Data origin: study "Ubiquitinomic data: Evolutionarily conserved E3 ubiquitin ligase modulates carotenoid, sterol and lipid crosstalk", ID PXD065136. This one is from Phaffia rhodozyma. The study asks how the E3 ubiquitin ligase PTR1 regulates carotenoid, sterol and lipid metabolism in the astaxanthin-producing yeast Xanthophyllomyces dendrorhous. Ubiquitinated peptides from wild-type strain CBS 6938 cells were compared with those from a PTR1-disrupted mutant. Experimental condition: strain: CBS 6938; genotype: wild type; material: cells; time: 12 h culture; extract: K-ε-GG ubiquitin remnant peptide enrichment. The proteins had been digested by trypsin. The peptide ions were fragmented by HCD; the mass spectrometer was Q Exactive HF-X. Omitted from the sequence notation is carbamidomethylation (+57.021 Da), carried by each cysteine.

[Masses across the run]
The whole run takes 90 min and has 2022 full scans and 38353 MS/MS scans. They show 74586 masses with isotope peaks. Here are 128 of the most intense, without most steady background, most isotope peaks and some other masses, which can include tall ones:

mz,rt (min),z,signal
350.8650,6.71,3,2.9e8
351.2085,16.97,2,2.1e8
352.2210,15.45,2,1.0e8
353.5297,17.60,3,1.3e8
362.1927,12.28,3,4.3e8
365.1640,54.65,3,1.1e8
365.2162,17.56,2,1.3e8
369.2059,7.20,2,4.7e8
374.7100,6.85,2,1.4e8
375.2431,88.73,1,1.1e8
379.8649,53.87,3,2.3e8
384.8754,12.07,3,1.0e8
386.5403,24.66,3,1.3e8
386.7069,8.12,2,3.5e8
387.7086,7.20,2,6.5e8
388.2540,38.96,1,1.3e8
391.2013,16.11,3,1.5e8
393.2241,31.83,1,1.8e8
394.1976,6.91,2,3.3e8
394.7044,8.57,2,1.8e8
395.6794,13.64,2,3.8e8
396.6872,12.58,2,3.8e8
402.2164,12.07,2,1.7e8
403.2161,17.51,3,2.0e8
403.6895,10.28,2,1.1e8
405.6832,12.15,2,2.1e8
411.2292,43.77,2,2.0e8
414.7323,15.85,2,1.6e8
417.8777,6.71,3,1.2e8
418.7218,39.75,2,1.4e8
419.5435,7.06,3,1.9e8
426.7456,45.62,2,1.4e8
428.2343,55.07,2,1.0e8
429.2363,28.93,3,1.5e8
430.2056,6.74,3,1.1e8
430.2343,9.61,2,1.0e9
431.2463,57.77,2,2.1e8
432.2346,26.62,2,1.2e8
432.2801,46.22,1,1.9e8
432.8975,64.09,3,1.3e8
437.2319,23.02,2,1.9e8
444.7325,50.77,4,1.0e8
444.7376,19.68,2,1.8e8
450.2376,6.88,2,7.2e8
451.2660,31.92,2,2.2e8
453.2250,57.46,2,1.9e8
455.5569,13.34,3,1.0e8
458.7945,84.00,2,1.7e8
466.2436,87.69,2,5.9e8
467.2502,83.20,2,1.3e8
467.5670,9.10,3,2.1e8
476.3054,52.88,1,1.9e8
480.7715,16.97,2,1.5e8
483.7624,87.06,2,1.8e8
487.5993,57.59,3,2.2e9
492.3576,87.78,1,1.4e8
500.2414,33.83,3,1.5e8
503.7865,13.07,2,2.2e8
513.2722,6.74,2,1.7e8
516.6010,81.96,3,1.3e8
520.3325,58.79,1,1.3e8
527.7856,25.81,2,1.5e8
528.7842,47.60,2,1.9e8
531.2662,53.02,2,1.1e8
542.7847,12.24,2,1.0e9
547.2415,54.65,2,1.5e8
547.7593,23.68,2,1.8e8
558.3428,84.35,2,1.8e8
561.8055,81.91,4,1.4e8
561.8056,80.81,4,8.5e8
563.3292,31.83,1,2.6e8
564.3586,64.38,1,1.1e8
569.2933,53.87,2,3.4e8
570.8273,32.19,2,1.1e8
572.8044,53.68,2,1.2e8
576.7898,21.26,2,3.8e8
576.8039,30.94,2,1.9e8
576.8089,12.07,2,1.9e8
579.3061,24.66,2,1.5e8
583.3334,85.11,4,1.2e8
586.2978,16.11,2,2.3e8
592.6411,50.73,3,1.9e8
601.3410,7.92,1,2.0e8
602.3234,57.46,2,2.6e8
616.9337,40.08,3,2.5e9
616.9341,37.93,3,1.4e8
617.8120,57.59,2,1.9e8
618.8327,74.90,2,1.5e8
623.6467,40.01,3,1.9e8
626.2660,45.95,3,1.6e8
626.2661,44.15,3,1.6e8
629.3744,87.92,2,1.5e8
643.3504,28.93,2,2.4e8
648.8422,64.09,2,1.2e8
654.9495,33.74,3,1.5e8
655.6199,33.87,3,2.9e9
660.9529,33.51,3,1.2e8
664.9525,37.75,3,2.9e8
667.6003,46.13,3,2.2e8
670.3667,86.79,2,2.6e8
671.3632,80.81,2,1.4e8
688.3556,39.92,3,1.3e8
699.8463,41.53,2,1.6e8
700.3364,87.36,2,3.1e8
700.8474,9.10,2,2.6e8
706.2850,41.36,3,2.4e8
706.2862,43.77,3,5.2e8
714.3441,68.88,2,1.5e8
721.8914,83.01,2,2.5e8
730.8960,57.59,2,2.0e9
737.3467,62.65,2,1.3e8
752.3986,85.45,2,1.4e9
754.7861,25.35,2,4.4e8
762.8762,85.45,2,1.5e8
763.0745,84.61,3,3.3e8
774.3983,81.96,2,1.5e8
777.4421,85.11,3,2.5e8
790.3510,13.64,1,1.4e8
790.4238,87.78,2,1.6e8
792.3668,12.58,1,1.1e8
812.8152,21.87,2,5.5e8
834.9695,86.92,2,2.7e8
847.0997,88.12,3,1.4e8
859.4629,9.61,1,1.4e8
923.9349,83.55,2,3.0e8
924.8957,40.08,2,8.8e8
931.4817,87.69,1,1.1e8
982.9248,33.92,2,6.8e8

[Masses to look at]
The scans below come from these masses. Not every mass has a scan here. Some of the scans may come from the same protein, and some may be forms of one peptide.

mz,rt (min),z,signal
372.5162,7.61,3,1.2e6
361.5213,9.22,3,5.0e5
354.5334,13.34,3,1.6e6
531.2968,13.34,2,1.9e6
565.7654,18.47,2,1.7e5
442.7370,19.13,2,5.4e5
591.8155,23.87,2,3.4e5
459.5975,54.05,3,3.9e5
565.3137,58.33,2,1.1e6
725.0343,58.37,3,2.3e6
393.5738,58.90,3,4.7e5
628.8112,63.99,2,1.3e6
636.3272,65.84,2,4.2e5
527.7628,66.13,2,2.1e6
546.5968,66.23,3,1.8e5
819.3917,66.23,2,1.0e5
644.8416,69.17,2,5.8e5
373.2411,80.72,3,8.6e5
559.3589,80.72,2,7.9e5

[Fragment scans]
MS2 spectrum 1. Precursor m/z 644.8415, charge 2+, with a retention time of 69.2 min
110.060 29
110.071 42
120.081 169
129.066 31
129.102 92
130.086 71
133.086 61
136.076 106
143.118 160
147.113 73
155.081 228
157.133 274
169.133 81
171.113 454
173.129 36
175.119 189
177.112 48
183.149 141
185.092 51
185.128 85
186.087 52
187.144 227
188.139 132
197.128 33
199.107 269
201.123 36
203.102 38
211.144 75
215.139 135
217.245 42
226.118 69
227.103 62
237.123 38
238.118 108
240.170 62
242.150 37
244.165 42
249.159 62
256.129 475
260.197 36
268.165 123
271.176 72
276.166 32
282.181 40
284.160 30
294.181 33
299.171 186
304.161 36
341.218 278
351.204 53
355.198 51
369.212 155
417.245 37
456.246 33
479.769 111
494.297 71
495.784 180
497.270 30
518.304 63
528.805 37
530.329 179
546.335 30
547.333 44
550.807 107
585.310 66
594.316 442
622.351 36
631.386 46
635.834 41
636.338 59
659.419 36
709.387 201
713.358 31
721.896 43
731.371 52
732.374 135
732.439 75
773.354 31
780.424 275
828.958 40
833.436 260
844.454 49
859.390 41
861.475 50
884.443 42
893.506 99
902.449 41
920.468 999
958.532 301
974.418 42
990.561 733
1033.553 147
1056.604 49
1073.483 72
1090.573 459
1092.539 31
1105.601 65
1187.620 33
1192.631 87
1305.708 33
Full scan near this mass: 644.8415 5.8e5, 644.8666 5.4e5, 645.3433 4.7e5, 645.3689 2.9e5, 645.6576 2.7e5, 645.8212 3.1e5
Best candidate: TPGISTSDLLER
ID confidence: 99%
Source protein: choline-phosphate cytidylyltransferase (A0A0F7SKM9, Phaffia rhodozyma)
Ion assignments: 171.113 is a2; 175.119 is y1; 199.107 is b2; 238.118 is b3-H2O; 256.129 is b3; 268.165 is int PGI; 304.161 is y2; 341.218 is a4; 351.204 is b4-H2O; 355.198 is int PGIS; 369.212 is b4; 417.245 is y3; 456.246 is b5; 530.329 is y4; 585.310 is y11-H2O^2; 594.316 is y11^2; 635.834 is parent-H2O^2; 636.338 is parent-H2O^2+i; 833.436 is y7; 902.449 is y8-H2O; 920.468 is y8; 1033.553 is y9; 1090.573 is y10; 1187.620 is y11
Likely also present: LGQPLASQSFIK/2 at m/z 644.87, with 147.113 is y1; 260.197 is y2; 299.171 is b3; 494.297 is y4; 622.351 is y5; 709.387 is y6; 780.424 is y7; 893.506 is y8; 990.561 is y9

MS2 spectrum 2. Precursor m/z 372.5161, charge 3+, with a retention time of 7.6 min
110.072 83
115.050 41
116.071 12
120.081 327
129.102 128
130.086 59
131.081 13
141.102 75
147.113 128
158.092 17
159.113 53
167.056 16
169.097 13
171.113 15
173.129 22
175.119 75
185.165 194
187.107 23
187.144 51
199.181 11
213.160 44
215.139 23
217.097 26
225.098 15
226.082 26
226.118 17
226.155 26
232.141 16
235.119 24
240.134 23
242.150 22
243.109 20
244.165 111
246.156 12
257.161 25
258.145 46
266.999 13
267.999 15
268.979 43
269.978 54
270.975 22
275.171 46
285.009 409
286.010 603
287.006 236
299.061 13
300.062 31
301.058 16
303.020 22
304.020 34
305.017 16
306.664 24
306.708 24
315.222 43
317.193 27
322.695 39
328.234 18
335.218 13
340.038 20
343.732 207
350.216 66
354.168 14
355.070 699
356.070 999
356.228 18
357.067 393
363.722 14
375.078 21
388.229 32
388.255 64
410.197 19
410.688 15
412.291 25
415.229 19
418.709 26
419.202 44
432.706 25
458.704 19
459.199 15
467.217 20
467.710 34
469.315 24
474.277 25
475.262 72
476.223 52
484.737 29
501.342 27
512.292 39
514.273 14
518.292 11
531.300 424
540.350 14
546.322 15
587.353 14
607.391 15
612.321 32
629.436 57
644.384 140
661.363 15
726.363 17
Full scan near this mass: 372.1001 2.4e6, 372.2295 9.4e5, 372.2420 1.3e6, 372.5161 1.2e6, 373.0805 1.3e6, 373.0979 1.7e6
Best candidate: FNQNHSAAAR
ID confidence: 90%
Source protein: rRNA adenine N(6)-methyltransferase (A0A0F7SG40, Phaffia rhodozyma)
Ion assignments: 110.072 is imm(H); 120.081 is imm(F); 158.092 is y1-NH3; 175.119 is y1; 246.156 is y2; 306.664 is y6^2; 317.193 is y3; 388.229 is y4; 418.709 is y8-H2O^2; 419.202 is y8-NH3^2; 475.262 is y5; 476.223 is y9-NH3^2; 484.737 is y9^2; 612.321 is y6; 726.363 is y7

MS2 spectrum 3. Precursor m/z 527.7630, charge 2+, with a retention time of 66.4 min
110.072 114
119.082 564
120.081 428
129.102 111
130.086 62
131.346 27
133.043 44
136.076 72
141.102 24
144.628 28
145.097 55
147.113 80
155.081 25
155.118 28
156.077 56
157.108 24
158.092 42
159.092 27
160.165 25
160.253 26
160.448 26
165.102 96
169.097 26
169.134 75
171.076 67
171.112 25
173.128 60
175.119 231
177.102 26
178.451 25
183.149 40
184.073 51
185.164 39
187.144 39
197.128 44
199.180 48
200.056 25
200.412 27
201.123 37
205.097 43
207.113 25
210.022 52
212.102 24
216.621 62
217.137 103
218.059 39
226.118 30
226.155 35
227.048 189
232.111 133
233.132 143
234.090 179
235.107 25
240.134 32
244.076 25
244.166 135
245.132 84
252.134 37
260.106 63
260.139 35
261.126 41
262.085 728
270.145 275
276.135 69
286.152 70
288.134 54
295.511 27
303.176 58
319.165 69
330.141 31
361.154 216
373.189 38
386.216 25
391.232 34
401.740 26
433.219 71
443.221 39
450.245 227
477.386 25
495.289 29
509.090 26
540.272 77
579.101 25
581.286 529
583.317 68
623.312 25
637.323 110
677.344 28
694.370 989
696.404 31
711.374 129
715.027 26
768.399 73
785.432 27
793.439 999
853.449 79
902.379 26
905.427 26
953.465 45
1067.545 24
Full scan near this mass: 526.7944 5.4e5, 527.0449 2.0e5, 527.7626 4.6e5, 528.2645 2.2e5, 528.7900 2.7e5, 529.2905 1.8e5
Best candidate: TCVLMFQR
ID confidence: 99%
Source protein: rRNA adenine N(6)-methyltransferase (A0A0F7SG40, Phaffia rhodozyma)
Ion assignments: 120.081 is imm(F); 133.043 is imm(C(cam)); 157.108 is y1-H2O; 158.092 is y1-NH3; 175.119 is y1; 217.137 is int LM-CO; 232.111 is int CV-CO; 234.090 is a2; 244.076 is b2-H2O; 245.132 is int LM; 260.106 is int CV; 262.085 is b2; 276.135 is int FQ; 286.152 is y2-NH3; 303.176 is y2; 361.154 is b3; 373.189 is int CVL; 433.219 is y3-NH3; 450.245 is y3; 581.286 is y4; 677.344 is y5-NH3; 694.370 is y5; 793.439 is y6; 953.465 is y7
Likely also present: FGTVGLNPTRPAYVPPHMR/4 at m/z 528.28, with 205.097 is b2; 443.221 is y3; 540.272 is y4; 637.323 is y5; 1067.545 is y9

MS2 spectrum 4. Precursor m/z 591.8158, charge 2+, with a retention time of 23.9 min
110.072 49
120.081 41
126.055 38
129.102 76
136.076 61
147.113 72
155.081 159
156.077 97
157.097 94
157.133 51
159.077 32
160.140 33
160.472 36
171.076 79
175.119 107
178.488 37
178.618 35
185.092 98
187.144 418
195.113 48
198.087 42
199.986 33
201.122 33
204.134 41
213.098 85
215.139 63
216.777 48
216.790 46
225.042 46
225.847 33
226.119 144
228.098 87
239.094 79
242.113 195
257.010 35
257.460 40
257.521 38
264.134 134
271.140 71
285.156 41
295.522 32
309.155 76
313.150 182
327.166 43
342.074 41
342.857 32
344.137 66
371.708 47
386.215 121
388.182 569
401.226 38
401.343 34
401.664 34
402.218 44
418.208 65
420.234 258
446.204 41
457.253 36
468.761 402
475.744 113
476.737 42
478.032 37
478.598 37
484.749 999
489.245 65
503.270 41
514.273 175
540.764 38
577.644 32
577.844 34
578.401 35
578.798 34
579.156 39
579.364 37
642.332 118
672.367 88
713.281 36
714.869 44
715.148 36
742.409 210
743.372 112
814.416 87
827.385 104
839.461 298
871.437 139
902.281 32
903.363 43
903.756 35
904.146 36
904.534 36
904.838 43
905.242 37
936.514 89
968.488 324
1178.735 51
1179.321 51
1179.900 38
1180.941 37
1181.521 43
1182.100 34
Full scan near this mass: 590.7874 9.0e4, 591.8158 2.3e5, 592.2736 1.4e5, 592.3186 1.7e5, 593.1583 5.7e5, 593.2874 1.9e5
Best candidate: TIPGATQGAPNR
ID confidence: 99%
Source protein: Transcriptional coactivator p100 (A0A0F7SXJ9, Phaffia rhodozyma)
Ion assignments: 175.119 is y1; 187.144 is a2; 215.139 is b2; 226.119 is int PGA; 327.166 is int PGAT; 386.215 is y3; 457.253 is y4; 475.744 is y10-H2O^2; 484.749 is y10^2; 514.273 is y5; 642.332 is y6; 743.372 is y7; 814.416 is y8; 871.437 is y9; 968.488 is y10

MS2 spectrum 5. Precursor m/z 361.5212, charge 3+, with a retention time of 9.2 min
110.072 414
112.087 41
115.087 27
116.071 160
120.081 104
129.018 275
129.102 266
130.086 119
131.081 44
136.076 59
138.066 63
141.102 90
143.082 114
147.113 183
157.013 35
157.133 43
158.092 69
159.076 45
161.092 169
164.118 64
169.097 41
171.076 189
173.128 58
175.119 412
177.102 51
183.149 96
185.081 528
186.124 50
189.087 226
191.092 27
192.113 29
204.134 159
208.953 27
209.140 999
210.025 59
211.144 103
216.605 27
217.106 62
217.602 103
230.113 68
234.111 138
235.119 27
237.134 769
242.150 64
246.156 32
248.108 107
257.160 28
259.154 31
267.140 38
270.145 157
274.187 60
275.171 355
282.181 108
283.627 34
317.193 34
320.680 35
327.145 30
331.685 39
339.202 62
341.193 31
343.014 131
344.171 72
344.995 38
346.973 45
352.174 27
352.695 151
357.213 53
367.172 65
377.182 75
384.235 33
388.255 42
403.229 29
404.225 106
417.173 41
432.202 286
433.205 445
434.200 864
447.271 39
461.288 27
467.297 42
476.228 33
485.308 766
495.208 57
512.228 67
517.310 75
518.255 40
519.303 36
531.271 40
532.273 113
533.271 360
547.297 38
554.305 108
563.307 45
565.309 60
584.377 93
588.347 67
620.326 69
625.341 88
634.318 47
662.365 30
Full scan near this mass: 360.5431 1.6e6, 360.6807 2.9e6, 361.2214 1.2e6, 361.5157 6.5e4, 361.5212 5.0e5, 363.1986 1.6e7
Best candidate: NGGPASNPIGAK
ID confidence: 15%
Other candidates: HYGHALQTR (confidence 10%); another sequence or form (confidence 75%)
Different peptides fit this precursor.
Ion assignments (best match): 129.102 is y1-H2O; 130.086 is y1-NH3; 147.113 is y1; 257.160 is y3-H2O; 275.171 is y3; 388.255 is y4; 485.308 is y5

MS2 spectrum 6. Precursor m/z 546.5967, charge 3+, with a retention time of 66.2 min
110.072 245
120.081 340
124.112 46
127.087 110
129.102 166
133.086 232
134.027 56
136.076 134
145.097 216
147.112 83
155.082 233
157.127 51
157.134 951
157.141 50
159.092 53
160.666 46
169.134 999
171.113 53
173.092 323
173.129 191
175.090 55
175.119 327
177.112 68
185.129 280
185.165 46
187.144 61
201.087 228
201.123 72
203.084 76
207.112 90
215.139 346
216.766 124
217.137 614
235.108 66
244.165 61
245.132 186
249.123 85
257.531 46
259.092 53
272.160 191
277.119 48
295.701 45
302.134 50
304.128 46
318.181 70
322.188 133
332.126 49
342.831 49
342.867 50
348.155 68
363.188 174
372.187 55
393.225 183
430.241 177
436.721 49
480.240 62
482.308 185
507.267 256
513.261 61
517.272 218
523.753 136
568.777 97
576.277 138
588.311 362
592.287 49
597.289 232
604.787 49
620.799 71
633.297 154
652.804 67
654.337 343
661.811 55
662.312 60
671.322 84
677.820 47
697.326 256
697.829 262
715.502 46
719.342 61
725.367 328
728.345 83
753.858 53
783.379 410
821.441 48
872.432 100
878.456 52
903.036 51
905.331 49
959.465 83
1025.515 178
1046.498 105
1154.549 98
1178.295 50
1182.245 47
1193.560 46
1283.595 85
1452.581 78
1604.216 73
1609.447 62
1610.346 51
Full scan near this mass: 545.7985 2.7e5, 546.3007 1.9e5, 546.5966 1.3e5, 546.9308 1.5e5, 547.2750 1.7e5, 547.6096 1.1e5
Best candidate: LMAEFSSFHASPSAR
ID confidence: 99%
Source protein: Transcriptional coactivator p100 (A0A0F7SXJ9, Phaffia rhodozyma)
Ion assignments: 110.072 is imm(H); 120.081 is imm(F); 175.119 is y1; 207.112 is y4-NH3^2; 217.137 is a2; 245.132 is b2; 332.126 is int MAE; 348.155 is int AEF; 363.188 is y7^2; 430.241 is y4; 436.721 is y8^2; 480.240 is y9^2; 517.272 is y5; 523.753 is y10^2; 588.311 is y6; 592.287 is b5; 597.289 is y11^2; 652.804 is y12-H2O^2; 661.811 is y12^2; 662.312 is y12^2+i; 697.326 is y13^2; 697.829 is y13^2+i; 725.367 is y7; 872.432 is y8; 959.465 is y9; 1046.498 is y10; 1193.560 is y11

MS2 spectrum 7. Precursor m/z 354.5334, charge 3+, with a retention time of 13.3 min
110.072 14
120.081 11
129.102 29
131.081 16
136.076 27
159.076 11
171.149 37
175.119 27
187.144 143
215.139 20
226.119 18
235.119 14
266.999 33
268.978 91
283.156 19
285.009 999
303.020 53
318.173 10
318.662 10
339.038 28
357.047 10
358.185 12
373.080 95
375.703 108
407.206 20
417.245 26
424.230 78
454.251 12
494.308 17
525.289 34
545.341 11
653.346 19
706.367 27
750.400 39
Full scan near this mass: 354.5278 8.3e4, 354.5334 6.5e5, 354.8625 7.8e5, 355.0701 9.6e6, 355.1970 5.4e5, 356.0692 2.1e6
Best candidate: TLPPQAHAAR
ID confidence: 99%
Source protein: Transcriptional coactivator p100 (A0A0F7SXJ9, Phaffia rhodozyma)
Ion assignments: 110.072 is imm(H); 175.119 is y1; 187.144 is a2; 215.139 is b2; 283.156 is y8^3; 318.662 is y6-NH3^2; 375.703 is y7^2; 424.230 is y8^2; 454.251 is y4; 525.289 is y5; 653.346 is y6; 750.400 is y7

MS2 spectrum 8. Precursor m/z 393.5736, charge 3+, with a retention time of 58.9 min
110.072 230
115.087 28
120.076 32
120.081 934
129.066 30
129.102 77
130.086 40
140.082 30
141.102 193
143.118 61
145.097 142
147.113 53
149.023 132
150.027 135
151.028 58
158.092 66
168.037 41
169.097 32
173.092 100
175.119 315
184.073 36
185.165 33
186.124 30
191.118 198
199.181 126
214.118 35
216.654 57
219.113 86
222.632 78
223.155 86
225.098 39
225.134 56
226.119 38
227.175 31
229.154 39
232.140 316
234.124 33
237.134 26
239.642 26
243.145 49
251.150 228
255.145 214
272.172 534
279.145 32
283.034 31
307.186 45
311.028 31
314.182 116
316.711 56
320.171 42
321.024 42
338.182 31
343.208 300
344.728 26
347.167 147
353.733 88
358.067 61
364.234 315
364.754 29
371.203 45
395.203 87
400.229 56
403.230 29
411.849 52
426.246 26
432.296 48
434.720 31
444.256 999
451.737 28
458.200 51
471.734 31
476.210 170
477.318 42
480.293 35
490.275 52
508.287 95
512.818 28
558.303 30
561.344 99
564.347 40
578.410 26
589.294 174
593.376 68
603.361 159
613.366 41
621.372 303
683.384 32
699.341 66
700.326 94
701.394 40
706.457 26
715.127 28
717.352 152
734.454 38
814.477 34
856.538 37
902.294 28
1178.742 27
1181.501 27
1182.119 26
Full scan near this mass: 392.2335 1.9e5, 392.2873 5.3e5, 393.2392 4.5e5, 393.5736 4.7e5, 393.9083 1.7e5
Best candidate: ILHLSGITAPR isolated at M+1
ID confidence: 99%
Source protein: Transcriptional coactivator p100 (A0A0F7SXJ9, Phaffia rhodozyma)
Ion assignments: 110.072 is imm(H); 158.092 is y1-NH3; 175.119 is y1; 199.181 is a2; 214.118 is y4-NH3^2; 222.632 is y4^2; 227.175 is b2; 255.145 is y2-NH3; 272.172 is y2; 320.171 is int HLS-H2O; 338.182 is int HLS; 343.208 is y3; 364.234 is b3; 395.203 is int HLSG; 426.246 is y4-H2O; 444.256 is y4; 477.318 is b4; 564.347 is b5; 593.376 is a6; 603.361 is b6-H2O; 621.372 is b6; 683.384 is y7-H2O; 701.394 is y7; 706.457 is a7; 734.454 is b7; 814.477 is y8

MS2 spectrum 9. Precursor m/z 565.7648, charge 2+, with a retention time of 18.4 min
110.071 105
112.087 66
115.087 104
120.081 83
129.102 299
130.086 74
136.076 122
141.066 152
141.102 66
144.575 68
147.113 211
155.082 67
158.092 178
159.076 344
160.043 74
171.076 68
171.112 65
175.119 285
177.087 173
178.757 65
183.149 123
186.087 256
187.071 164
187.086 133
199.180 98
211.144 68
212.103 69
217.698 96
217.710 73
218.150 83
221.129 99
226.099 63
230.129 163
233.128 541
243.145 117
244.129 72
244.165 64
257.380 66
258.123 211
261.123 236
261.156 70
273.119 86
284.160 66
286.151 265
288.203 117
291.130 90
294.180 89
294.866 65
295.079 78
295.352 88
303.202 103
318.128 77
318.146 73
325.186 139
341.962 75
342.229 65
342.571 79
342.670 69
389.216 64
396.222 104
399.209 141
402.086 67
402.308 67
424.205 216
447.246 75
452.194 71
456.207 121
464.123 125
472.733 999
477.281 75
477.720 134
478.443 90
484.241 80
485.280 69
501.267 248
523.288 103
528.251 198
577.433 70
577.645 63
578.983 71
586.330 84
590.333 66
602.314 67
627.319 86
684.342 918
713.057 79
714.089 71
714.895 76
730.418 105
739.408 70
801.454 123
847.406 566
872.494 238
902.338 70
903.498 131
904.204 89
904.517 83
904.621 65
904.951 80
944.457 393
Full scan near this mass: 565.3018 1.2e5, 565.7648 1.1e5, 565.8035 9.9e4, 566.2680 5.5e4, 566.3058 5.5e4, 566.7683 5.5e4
Best candidate: GEPYGVESHR
ID confidence: 99%
Source protein: Transcriptional coactivator p100 (A0A0F7SXJ9, Phaffia rhodozyma)
Ion assignments: 110.071 is imm(H); 112.087 is imm(R-NH3); 136.076 is imm(Y); 158.092 is y1-NH3; 159.076 is a2; 175.119 is y1; 187.071 is b2; 318.146 is int PYG; 399.209 is y3; 424.205 is y7^2; 472.733 is y8^2; 528.251 is y4; 627.319 is y5; 684.342 is y6; 847.406 is y7; 944.457 is y8

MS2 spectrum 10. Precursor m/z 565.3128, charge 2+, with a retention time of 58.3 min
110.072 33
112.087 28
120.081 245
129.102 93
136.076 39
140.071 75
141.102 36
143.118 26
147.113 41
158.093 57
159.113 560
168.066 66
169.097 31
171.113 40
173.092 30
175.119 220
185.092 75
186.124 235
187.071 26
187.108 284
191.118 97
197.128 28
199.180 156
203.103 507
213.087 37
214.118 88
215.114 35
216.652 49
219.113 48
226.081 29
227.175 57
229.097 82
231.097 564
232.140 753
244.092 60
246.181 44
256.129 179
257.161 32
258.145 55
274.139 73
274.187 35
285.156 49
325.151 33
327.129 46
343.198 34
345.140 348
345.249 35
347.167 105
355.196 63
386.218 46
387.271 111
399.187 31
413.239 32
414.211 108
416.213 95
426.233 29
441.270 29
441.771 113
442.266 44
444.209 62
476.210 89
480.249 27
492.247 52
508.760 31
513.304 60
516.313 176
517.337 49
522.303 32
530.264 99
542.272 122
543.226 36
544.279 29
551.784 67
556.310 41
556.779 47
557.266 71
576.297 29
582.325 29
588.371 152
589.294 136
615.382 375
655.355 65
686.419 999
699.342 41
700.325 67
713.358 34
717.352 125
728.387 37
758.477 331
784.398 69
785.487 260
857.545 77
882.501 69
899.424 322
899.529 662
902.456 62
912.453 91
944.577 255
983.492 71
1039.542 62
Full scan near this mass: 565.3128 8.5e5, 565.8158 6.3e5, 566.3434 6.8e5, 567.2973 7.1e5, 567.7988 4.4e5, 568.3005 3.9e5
Best candidate: TENVAVELVR
ID confidence: 99%
Source protein: Transcriptional coactivator p100 (A0A0F7SXJ9, Phaffia rhodozyma)
Ion assignments: 112.087 is imm(R-NH3); 158.093 is y1-NH3; 175.119 is y1; 203.103 is a2; 213.087 is b2-H2O; 231.097 is b2; 257.161 is y2-NH3; 274.187 is y2; 285.156 is int NVA; 327.129 is b3-H2O; 345.140 is b3; 387.271 is y3; 413.239 is int AVEL; 416.213 is a4; 441.270 is int VELV; 444.209 is b4; 516.313 is y4; 556.310 is parent-H2O^2; 615.382 is y5; 686.419 is y6; 785.487 is y7; 882.501 is y8-NH3; 899.529 is y8
Likely also present: SVSVAVATAVVK/2 at m/z 565.84, with 147.113 is y1; 187.108 is b2; 246.181 is y2; 274.139 is b3; 345.249 is y3; 517.337 is y5; 588.371 is y6; 758.477 is y8; 857.545 is y9; 944.577 is y10

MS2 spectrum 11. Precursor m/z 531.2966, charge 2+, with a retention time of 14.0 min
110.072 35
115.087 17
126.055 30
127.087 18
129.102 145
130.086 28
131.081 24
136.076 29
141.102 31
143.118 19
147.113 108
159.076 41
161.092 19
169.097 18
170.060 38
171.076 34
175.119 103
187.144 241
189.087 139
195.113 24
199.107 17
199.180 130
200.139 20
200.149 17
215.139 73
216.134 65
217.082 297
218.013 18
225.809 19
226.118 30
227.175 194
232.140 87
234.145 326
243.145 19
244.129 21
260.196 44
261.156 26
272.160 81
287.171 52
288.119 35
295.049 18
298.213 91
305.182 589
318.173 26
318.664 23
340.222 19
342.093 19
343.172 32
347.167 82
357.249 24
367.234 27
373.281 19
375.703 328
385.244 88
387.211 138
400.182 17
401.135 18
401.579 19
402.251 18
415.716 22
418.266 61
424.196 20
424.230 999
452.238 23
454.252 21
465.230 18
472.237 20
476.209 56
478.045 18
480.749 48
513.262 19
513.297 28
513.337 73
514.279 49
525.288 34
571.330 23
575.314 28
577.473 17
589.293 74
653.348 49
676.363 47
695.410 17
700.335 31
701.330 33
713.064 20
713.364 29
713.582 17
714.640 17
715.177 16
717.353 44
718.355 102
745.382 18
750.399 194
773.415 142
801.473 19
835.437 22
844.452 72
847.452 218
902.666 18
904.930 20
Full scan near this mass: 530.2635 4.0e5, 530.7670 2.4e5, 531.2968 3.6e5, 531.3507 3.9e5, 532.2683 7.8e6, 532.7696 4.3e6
The same neutral mass as scan 7, in a different charge state. Shared peaks include that scan's b2, y1, y4, y5, y6, y7, y7^2 and y8^2.
Best candidate: TLPPQAHAAR
ID confidence: 98%
Source protein: Transcriptional coactivator p100 (A0A0F7SXJ9, Phaffia rhodozyma)
Ion assignments: 110.072 is imm(H); 175.119 is y1; 187.144 is a2; 215.139 is b2; 318.664 is y6-NH3^2; 375.703 is y7^2; 415.716 is y8-NH3^2; 424.230 is y8^2; 454.252 is y4; 525.288 is y5; 653.348 is y6; 750.399 is y7; 847.452 is y8

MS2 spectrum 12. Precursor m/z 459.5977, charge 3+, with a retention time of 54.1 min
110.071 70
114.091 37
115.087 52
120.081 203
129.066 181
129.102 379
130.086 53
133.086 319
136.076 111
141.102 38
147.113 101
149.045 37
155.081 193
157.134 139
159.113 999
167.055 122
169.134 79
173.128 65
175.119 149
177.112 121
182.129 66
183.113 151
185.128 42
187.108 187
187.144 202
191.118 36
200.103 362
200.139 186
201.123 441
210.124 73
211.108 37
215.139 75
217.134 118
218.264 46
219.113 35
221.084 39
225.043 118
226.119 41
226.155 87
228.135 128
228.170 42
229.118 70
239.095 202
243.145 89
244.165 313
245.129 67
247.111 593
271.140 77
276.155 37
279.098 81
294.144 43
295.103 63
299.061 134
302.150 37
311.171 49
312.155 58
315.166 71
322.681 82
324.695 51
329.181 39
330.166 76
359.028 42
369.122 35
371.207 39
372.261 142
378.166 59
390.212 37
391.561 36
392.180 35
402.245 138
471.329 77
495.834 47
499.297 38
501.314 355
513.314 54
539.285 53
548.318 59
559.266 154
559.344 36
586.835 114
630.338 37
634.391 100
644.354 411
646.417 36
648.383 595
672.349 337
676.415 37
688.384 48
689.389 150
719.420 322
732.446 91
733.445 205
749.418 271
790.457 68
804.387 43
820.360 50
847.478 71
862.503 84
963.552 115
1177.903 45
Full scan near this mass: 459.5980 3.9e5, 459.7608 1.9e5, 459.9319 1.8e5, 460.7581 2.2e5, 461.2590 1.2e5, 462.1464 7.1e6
Best candidate: SVQVTIDYVKPK
ID confidence: 99%
Source protein: Transcriptional coactivator p100 (A0A0F7SXJ9, Phaffia rhodozyma)
Ion assignments: 129.102 is y1-H2O; 130.086 is y1-NH3; 136.076 is imm(Y); 147.113 is y1; 159.113 is a2; 187.108 is b2; 226.155 is y2-H2O; 244.165 is y2; 311.171 is int QVT-H2O; 312.155 is int TID-H2O; 315.166 is b3; 329.181 is int QVT; 330.166 is int TID; 372.261 is y3; 378.166 is int DYV; 392.180 is int IDY; 471.329 is y4; 586.835 is y10-H2O^2; 634.391 is y5; 749.418 is y6; 862.503 is y7; 963.552 is y8
Likely also present: AGAAFVNLR/2 at m/z 459.76, with 129.066 is b2; 175.119 is y1; 200.103 is b3; 271.140 is b4; 402.245 is y3; 501.314 is y4; 648.383 is y5; 719.420 is y6; 790.457 is y7; 847.478 is y8

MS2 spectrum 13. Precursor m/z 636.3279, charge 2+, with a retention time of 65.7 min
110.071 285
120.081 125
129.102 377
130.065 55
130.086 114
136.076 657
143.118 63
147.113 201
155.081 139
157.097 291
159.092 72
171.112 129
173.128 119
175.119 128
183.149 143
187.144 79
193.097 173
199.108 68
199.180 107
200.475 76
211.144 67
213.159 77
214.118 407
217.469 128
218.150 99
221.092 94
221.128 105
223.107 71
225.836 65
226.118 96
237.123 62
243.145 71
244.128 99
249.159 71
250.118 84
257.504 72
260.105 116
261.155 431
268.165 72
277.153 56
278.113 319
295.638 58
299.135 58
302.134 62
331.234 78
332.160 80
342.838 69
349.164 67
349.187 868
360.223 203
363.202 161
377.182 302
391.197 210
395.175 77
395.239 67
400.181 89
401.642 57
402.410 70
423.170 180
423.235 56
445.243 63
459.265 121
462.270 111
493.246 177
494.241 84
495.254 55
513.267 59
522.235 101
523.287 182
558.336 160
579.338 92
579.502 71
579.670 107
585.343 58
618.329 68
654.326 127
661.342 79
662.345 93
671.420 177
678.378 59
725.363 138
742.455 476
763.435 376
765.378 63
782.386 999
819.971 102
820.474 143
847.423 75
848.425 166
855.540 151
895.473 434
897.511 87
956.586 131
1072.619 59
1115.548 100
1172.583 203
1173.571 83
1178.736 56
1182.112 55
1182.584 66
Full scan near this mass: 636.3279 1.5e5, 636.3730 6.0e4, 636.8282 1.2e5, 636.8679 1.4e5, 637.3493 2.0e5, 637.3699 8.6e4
Best candidate: VGGYIGAMYVNK
ID confidence: 99%
Source protein: Transcriptional coactivator p100 (A0A0F7SXJ9, Phaffia rhodozyma)
Ion assignments: 129.102 is a2; 130.086 is y1-NH3; 136.076 is imm(Y); 147.113 is y1; 157.097 is b2; 214.118 is b3; 243.145 is y2-H2O; 244.128 is y2-NH3; 260.105 is int GAM; 261.155 is y2; 278.113 is int GGY; 349.187 is a4; 360.223 is y3; 377.182 is b4; 391.197 is int GGYI; 423.170 is int GAMY; 523.287 is y4; 618.329 is b7; 654.326 is y5; 725.363 is y6; 782.386 is y7; 895.473 is y8; 1115.548 is y10; 1172.583 is y11
Likely also present: TGGTTIALVGQVR/2 at m/z 636.87, with 175.119 is y1; 459.265 is y4; 558.336 is y5; 671.420 is y6; 742.455 is y7; 855.540 is y8; 956.586 is y9

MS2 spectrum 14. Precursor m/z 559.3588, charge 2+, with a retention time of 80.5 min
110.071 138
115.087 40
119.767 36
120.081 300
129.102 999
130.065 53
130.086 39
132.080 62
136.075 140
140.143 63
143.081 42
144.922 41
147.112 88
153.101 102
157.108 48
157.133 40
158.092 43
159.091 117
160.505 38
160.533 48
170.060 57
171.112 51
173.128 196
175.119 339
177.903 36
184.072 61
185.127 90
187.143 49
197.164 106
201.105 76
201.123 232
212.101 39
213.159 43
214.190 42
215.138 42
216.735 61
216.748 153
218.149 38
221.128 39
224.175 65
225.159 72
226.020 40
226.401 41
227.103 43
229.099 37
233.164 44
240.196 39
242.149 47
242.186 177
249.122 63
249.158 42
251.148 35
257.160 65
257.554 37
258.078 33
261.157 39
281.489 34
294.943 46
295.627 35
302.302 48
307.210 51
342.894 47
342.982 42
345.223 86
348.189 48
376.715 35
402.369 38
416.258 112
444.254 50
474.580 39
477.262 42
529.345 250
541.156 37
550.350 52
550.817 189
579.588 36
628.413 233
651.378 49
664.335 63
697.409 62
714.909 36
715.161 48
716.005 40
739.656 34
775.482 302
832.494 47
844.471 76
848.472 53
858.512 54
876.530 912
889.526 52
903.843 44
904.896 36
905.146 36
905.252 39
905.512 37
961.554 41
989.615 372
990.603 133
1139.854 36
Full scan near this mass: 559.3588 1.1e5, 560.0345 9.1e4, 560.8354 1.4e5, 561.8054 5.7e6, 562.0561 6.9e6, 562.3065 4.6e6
Best candidate: KLTFVLAGIR
ID confidence: 99%
Source protein: Transcriptional coactivator p100 (A0A0F7SXJ9, Phaffia rhodozyma)
Ion assignments: 120.081 is imm(F); 157.108 is y1-H2O; 158.092 is y1-NH3; 175.119 is y1; 214.190 is a2; 224.175 is b2-H2O; 225.159 is b2-NH3; 242.149 is int LAG; 242.186 is b2; 345.223 is y3; 348.189 is int TFV; 416.258 is y4; 529.345 is y5; 550.350 is parent-H2O^2; 628.413 is y6; 775.482 is y7; 858.512 is y8-H2O; 876.530 is y8; 989.615 is y9

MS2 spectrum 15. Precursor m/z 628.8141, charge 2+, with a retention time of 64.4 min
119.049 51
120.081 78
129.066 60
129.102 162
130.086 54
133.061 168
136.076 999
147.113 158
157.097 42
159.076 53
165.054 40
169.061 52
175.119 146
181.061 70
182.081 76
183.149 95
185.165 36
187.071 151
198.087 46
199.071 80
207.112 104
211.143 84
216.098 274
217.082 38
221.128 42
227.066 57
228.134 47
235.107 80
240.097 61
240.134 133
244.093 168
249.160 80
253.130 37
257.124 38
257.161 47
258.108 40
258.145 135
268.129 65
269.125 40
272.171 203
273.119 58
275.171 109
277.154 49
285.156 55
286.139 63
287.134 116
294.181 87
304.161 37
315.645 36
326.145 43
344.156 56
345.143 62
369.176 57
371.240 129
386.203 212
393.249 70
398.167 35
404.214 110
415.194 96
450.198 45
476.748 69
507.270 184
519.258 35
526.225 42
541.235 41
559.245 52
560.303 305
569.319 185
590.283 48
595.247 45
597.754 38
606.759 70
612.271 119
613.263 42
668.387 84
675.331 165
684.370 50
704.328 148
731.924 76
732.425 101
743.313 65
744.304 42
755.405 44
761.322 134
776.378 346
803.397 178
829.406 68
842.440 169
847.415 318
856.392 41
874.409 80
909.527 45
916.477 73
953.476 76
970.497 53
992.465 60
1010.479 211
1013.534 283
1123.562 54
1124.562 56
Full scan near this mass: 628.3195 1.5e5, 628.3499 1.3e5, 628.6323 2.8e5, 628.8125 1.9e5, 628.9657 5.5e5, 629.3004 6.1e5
Best candidate: DQPLVNFHMR
ID confidence: 99%
Source protein: Transcriptional coactivator p100 (A0A0F7SXJ9, Phaffia rhodozyma)
Ion assignments: 120.081 is imm(F); 175.119 is y1; 216.098 is a2; 227.066 is b2-NH3; 244.093 is b2; 344.156 is y5-NH3^2; 507.270 is y8^2; 590.283 is y4; 704.328 is y5; 803.397 is y6; 916.477 is y7; 1013.534 is y8; 1124.562 is y9-NH3

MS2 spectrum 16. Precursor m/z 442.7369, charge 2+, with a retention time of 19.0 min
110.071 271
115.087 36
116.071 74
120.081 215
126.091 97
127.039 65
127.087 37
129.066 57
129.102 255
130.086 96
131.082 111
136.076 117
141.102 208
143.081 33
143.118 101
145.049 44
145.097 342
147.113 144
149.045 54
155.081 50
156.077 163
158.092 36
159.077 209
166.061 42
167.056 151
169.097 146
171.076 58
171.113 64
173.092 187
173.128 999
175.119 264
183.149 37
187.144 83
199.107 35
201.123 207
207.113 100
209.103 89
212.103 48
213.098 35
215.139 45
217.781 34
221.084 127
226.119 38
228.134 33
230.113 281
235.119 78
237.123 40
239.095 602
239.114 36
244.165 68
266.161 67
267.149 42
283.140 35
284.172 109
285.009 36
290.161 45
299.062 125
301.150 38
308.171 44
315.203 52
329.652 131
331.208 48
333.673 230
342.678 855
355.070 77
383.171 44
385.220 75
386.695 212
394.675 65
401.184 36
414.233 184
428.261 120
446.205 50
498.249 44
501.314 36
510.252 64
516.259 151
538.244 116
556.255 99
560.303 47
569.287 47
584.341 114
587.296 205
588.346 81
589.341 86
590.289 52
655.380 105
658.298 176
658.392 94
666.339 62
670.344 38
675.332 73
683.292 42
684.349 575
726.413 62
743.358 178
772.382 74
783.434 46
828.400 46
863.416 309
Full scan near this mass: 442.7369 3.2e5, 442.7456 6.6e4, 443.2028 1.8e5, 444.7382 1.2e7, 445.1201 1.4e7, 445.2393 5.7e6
Best candidate: SLPAMTHK
ID confidence: 99%
Source protein: choline-phosphate cytidylyltransferase (A0A0F7SKM9, Phaffia rhodozyma)
Ion assignments: 110.071 is imm(H); 129.102 is y1-H2O; 130.086 is y1-NH3; 147.113 is y1; 173.128 is a2; 201.123 is b2; 266.161 is y2-H2O; 284.172 is y2; 333.673 is y6-H2O^2; 342.678 is y6^2; 385.220 is y3; 401.184 is int PAMT; 498.249 is y4-H2O; 516.259 is y4; 538.244 is int PAMTH; 569.287 is y5-H2O; 587.296 is y5; 666.339 is y6-H2O; 684.349 is y6

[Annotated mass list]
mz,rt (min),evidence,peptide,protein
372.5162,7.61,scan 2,FNQNHSAAAR,rRNA adenine N(6)-methyltransferase (A0A0F7SG40)
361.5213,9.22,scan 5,NGGPASNPIGAK (only a guess),-
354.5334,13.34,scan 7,TLPPQAHAAR,Transcriptional coactivator p100 (A0A0F7SXJ9)
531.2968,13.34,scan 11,TLPPQAHAAR,Transcriptional coactivator p100 (A0A0F7SXJ9)
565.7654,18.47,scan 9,GEPYGVESHR,Transcriptional coactivator p100 (A0A0F7SXJ9)
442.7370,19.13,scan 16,SLPAMTHK,choline-phosphate cytidylyltransferase (A0A0F7SKM9)
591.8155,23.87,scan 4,TIPGATQGAPNR,Transcriptional coactivator p100 (A0A0F7SXJ9)
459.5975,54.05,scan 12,SVQVTIDYVKPK,Transcriptional coactivator p100 (A0A0F7SXJ9)
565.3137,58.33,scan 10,TENVAVELVR,Transcriptional coactivator p100 (A0A0F7SXJ9)
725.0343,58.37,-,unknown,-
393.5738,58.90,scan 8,ILHLSGITAPR isolated at M+1,Transcriptional coactivator p100 (A0A0F7SXJ9)
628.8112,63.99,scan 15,DQPLVNFHMR,Transcriptional coactivator p100 (A0A0F7SXJ9)
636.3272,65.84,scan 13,VGGYIGAMYVNK,Transcriptional coactivator p100 (A0A0F7SXJ9)
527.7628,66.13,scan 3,TCVLMFQR,rRNA adenine N(6)-methyltransferase (A0A0F7SG40)
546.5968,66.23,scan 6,LMAEFSSFHASPSAR,Transcriptional coactivator p100 (A0A0F7SXJ9)
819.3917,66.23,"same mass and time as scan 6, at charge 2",LMAEFSSFHASPSAR,Transcriptional coactivator p100 (A0A0F7SXJ9)
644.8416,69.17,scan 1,TPGISTSDLLER,choline-phosphate cytidylyltransferase (A0A0F7SKM9)
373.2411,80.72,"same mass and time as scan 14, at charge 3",KLTFVLAGIR,Transcriptional coactivator p100 (A0A0F7SXJ9)
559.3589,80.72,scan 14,KLTFVLAGIR,Transcriptional coactivator p100 (A0A0F7SXJ9)

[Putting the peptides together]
- Scans 1 and 16: 2 peptides of choline-phosphate cytidylyltransferase (A0A0F7SKM9, Phaffia rhodozyma). These scans cover residues 247-254 and 321-332 of its 367 residues.
- Scans 2 and 3: 2 peptides of rRNA adenine N(6)-methyltransferase (A0A0F7SG40, Phaffia rhodozyma). These scans cover residues 9-18 and 157-164 of its 319 residues.
- Scans 4, 6, 7, 8, 9, 10, 11, 12, 13, 14 and 15: 10 peptides of Transcriptional coactivator p100 (A0A0F7SXJ9, Phaffia rhodozyma). These scans cover residues 15-25, 85-96, 149-158, 442-453, 537-546, 558-567, 587-608, 694-708 and 773-782 of its 884 residues.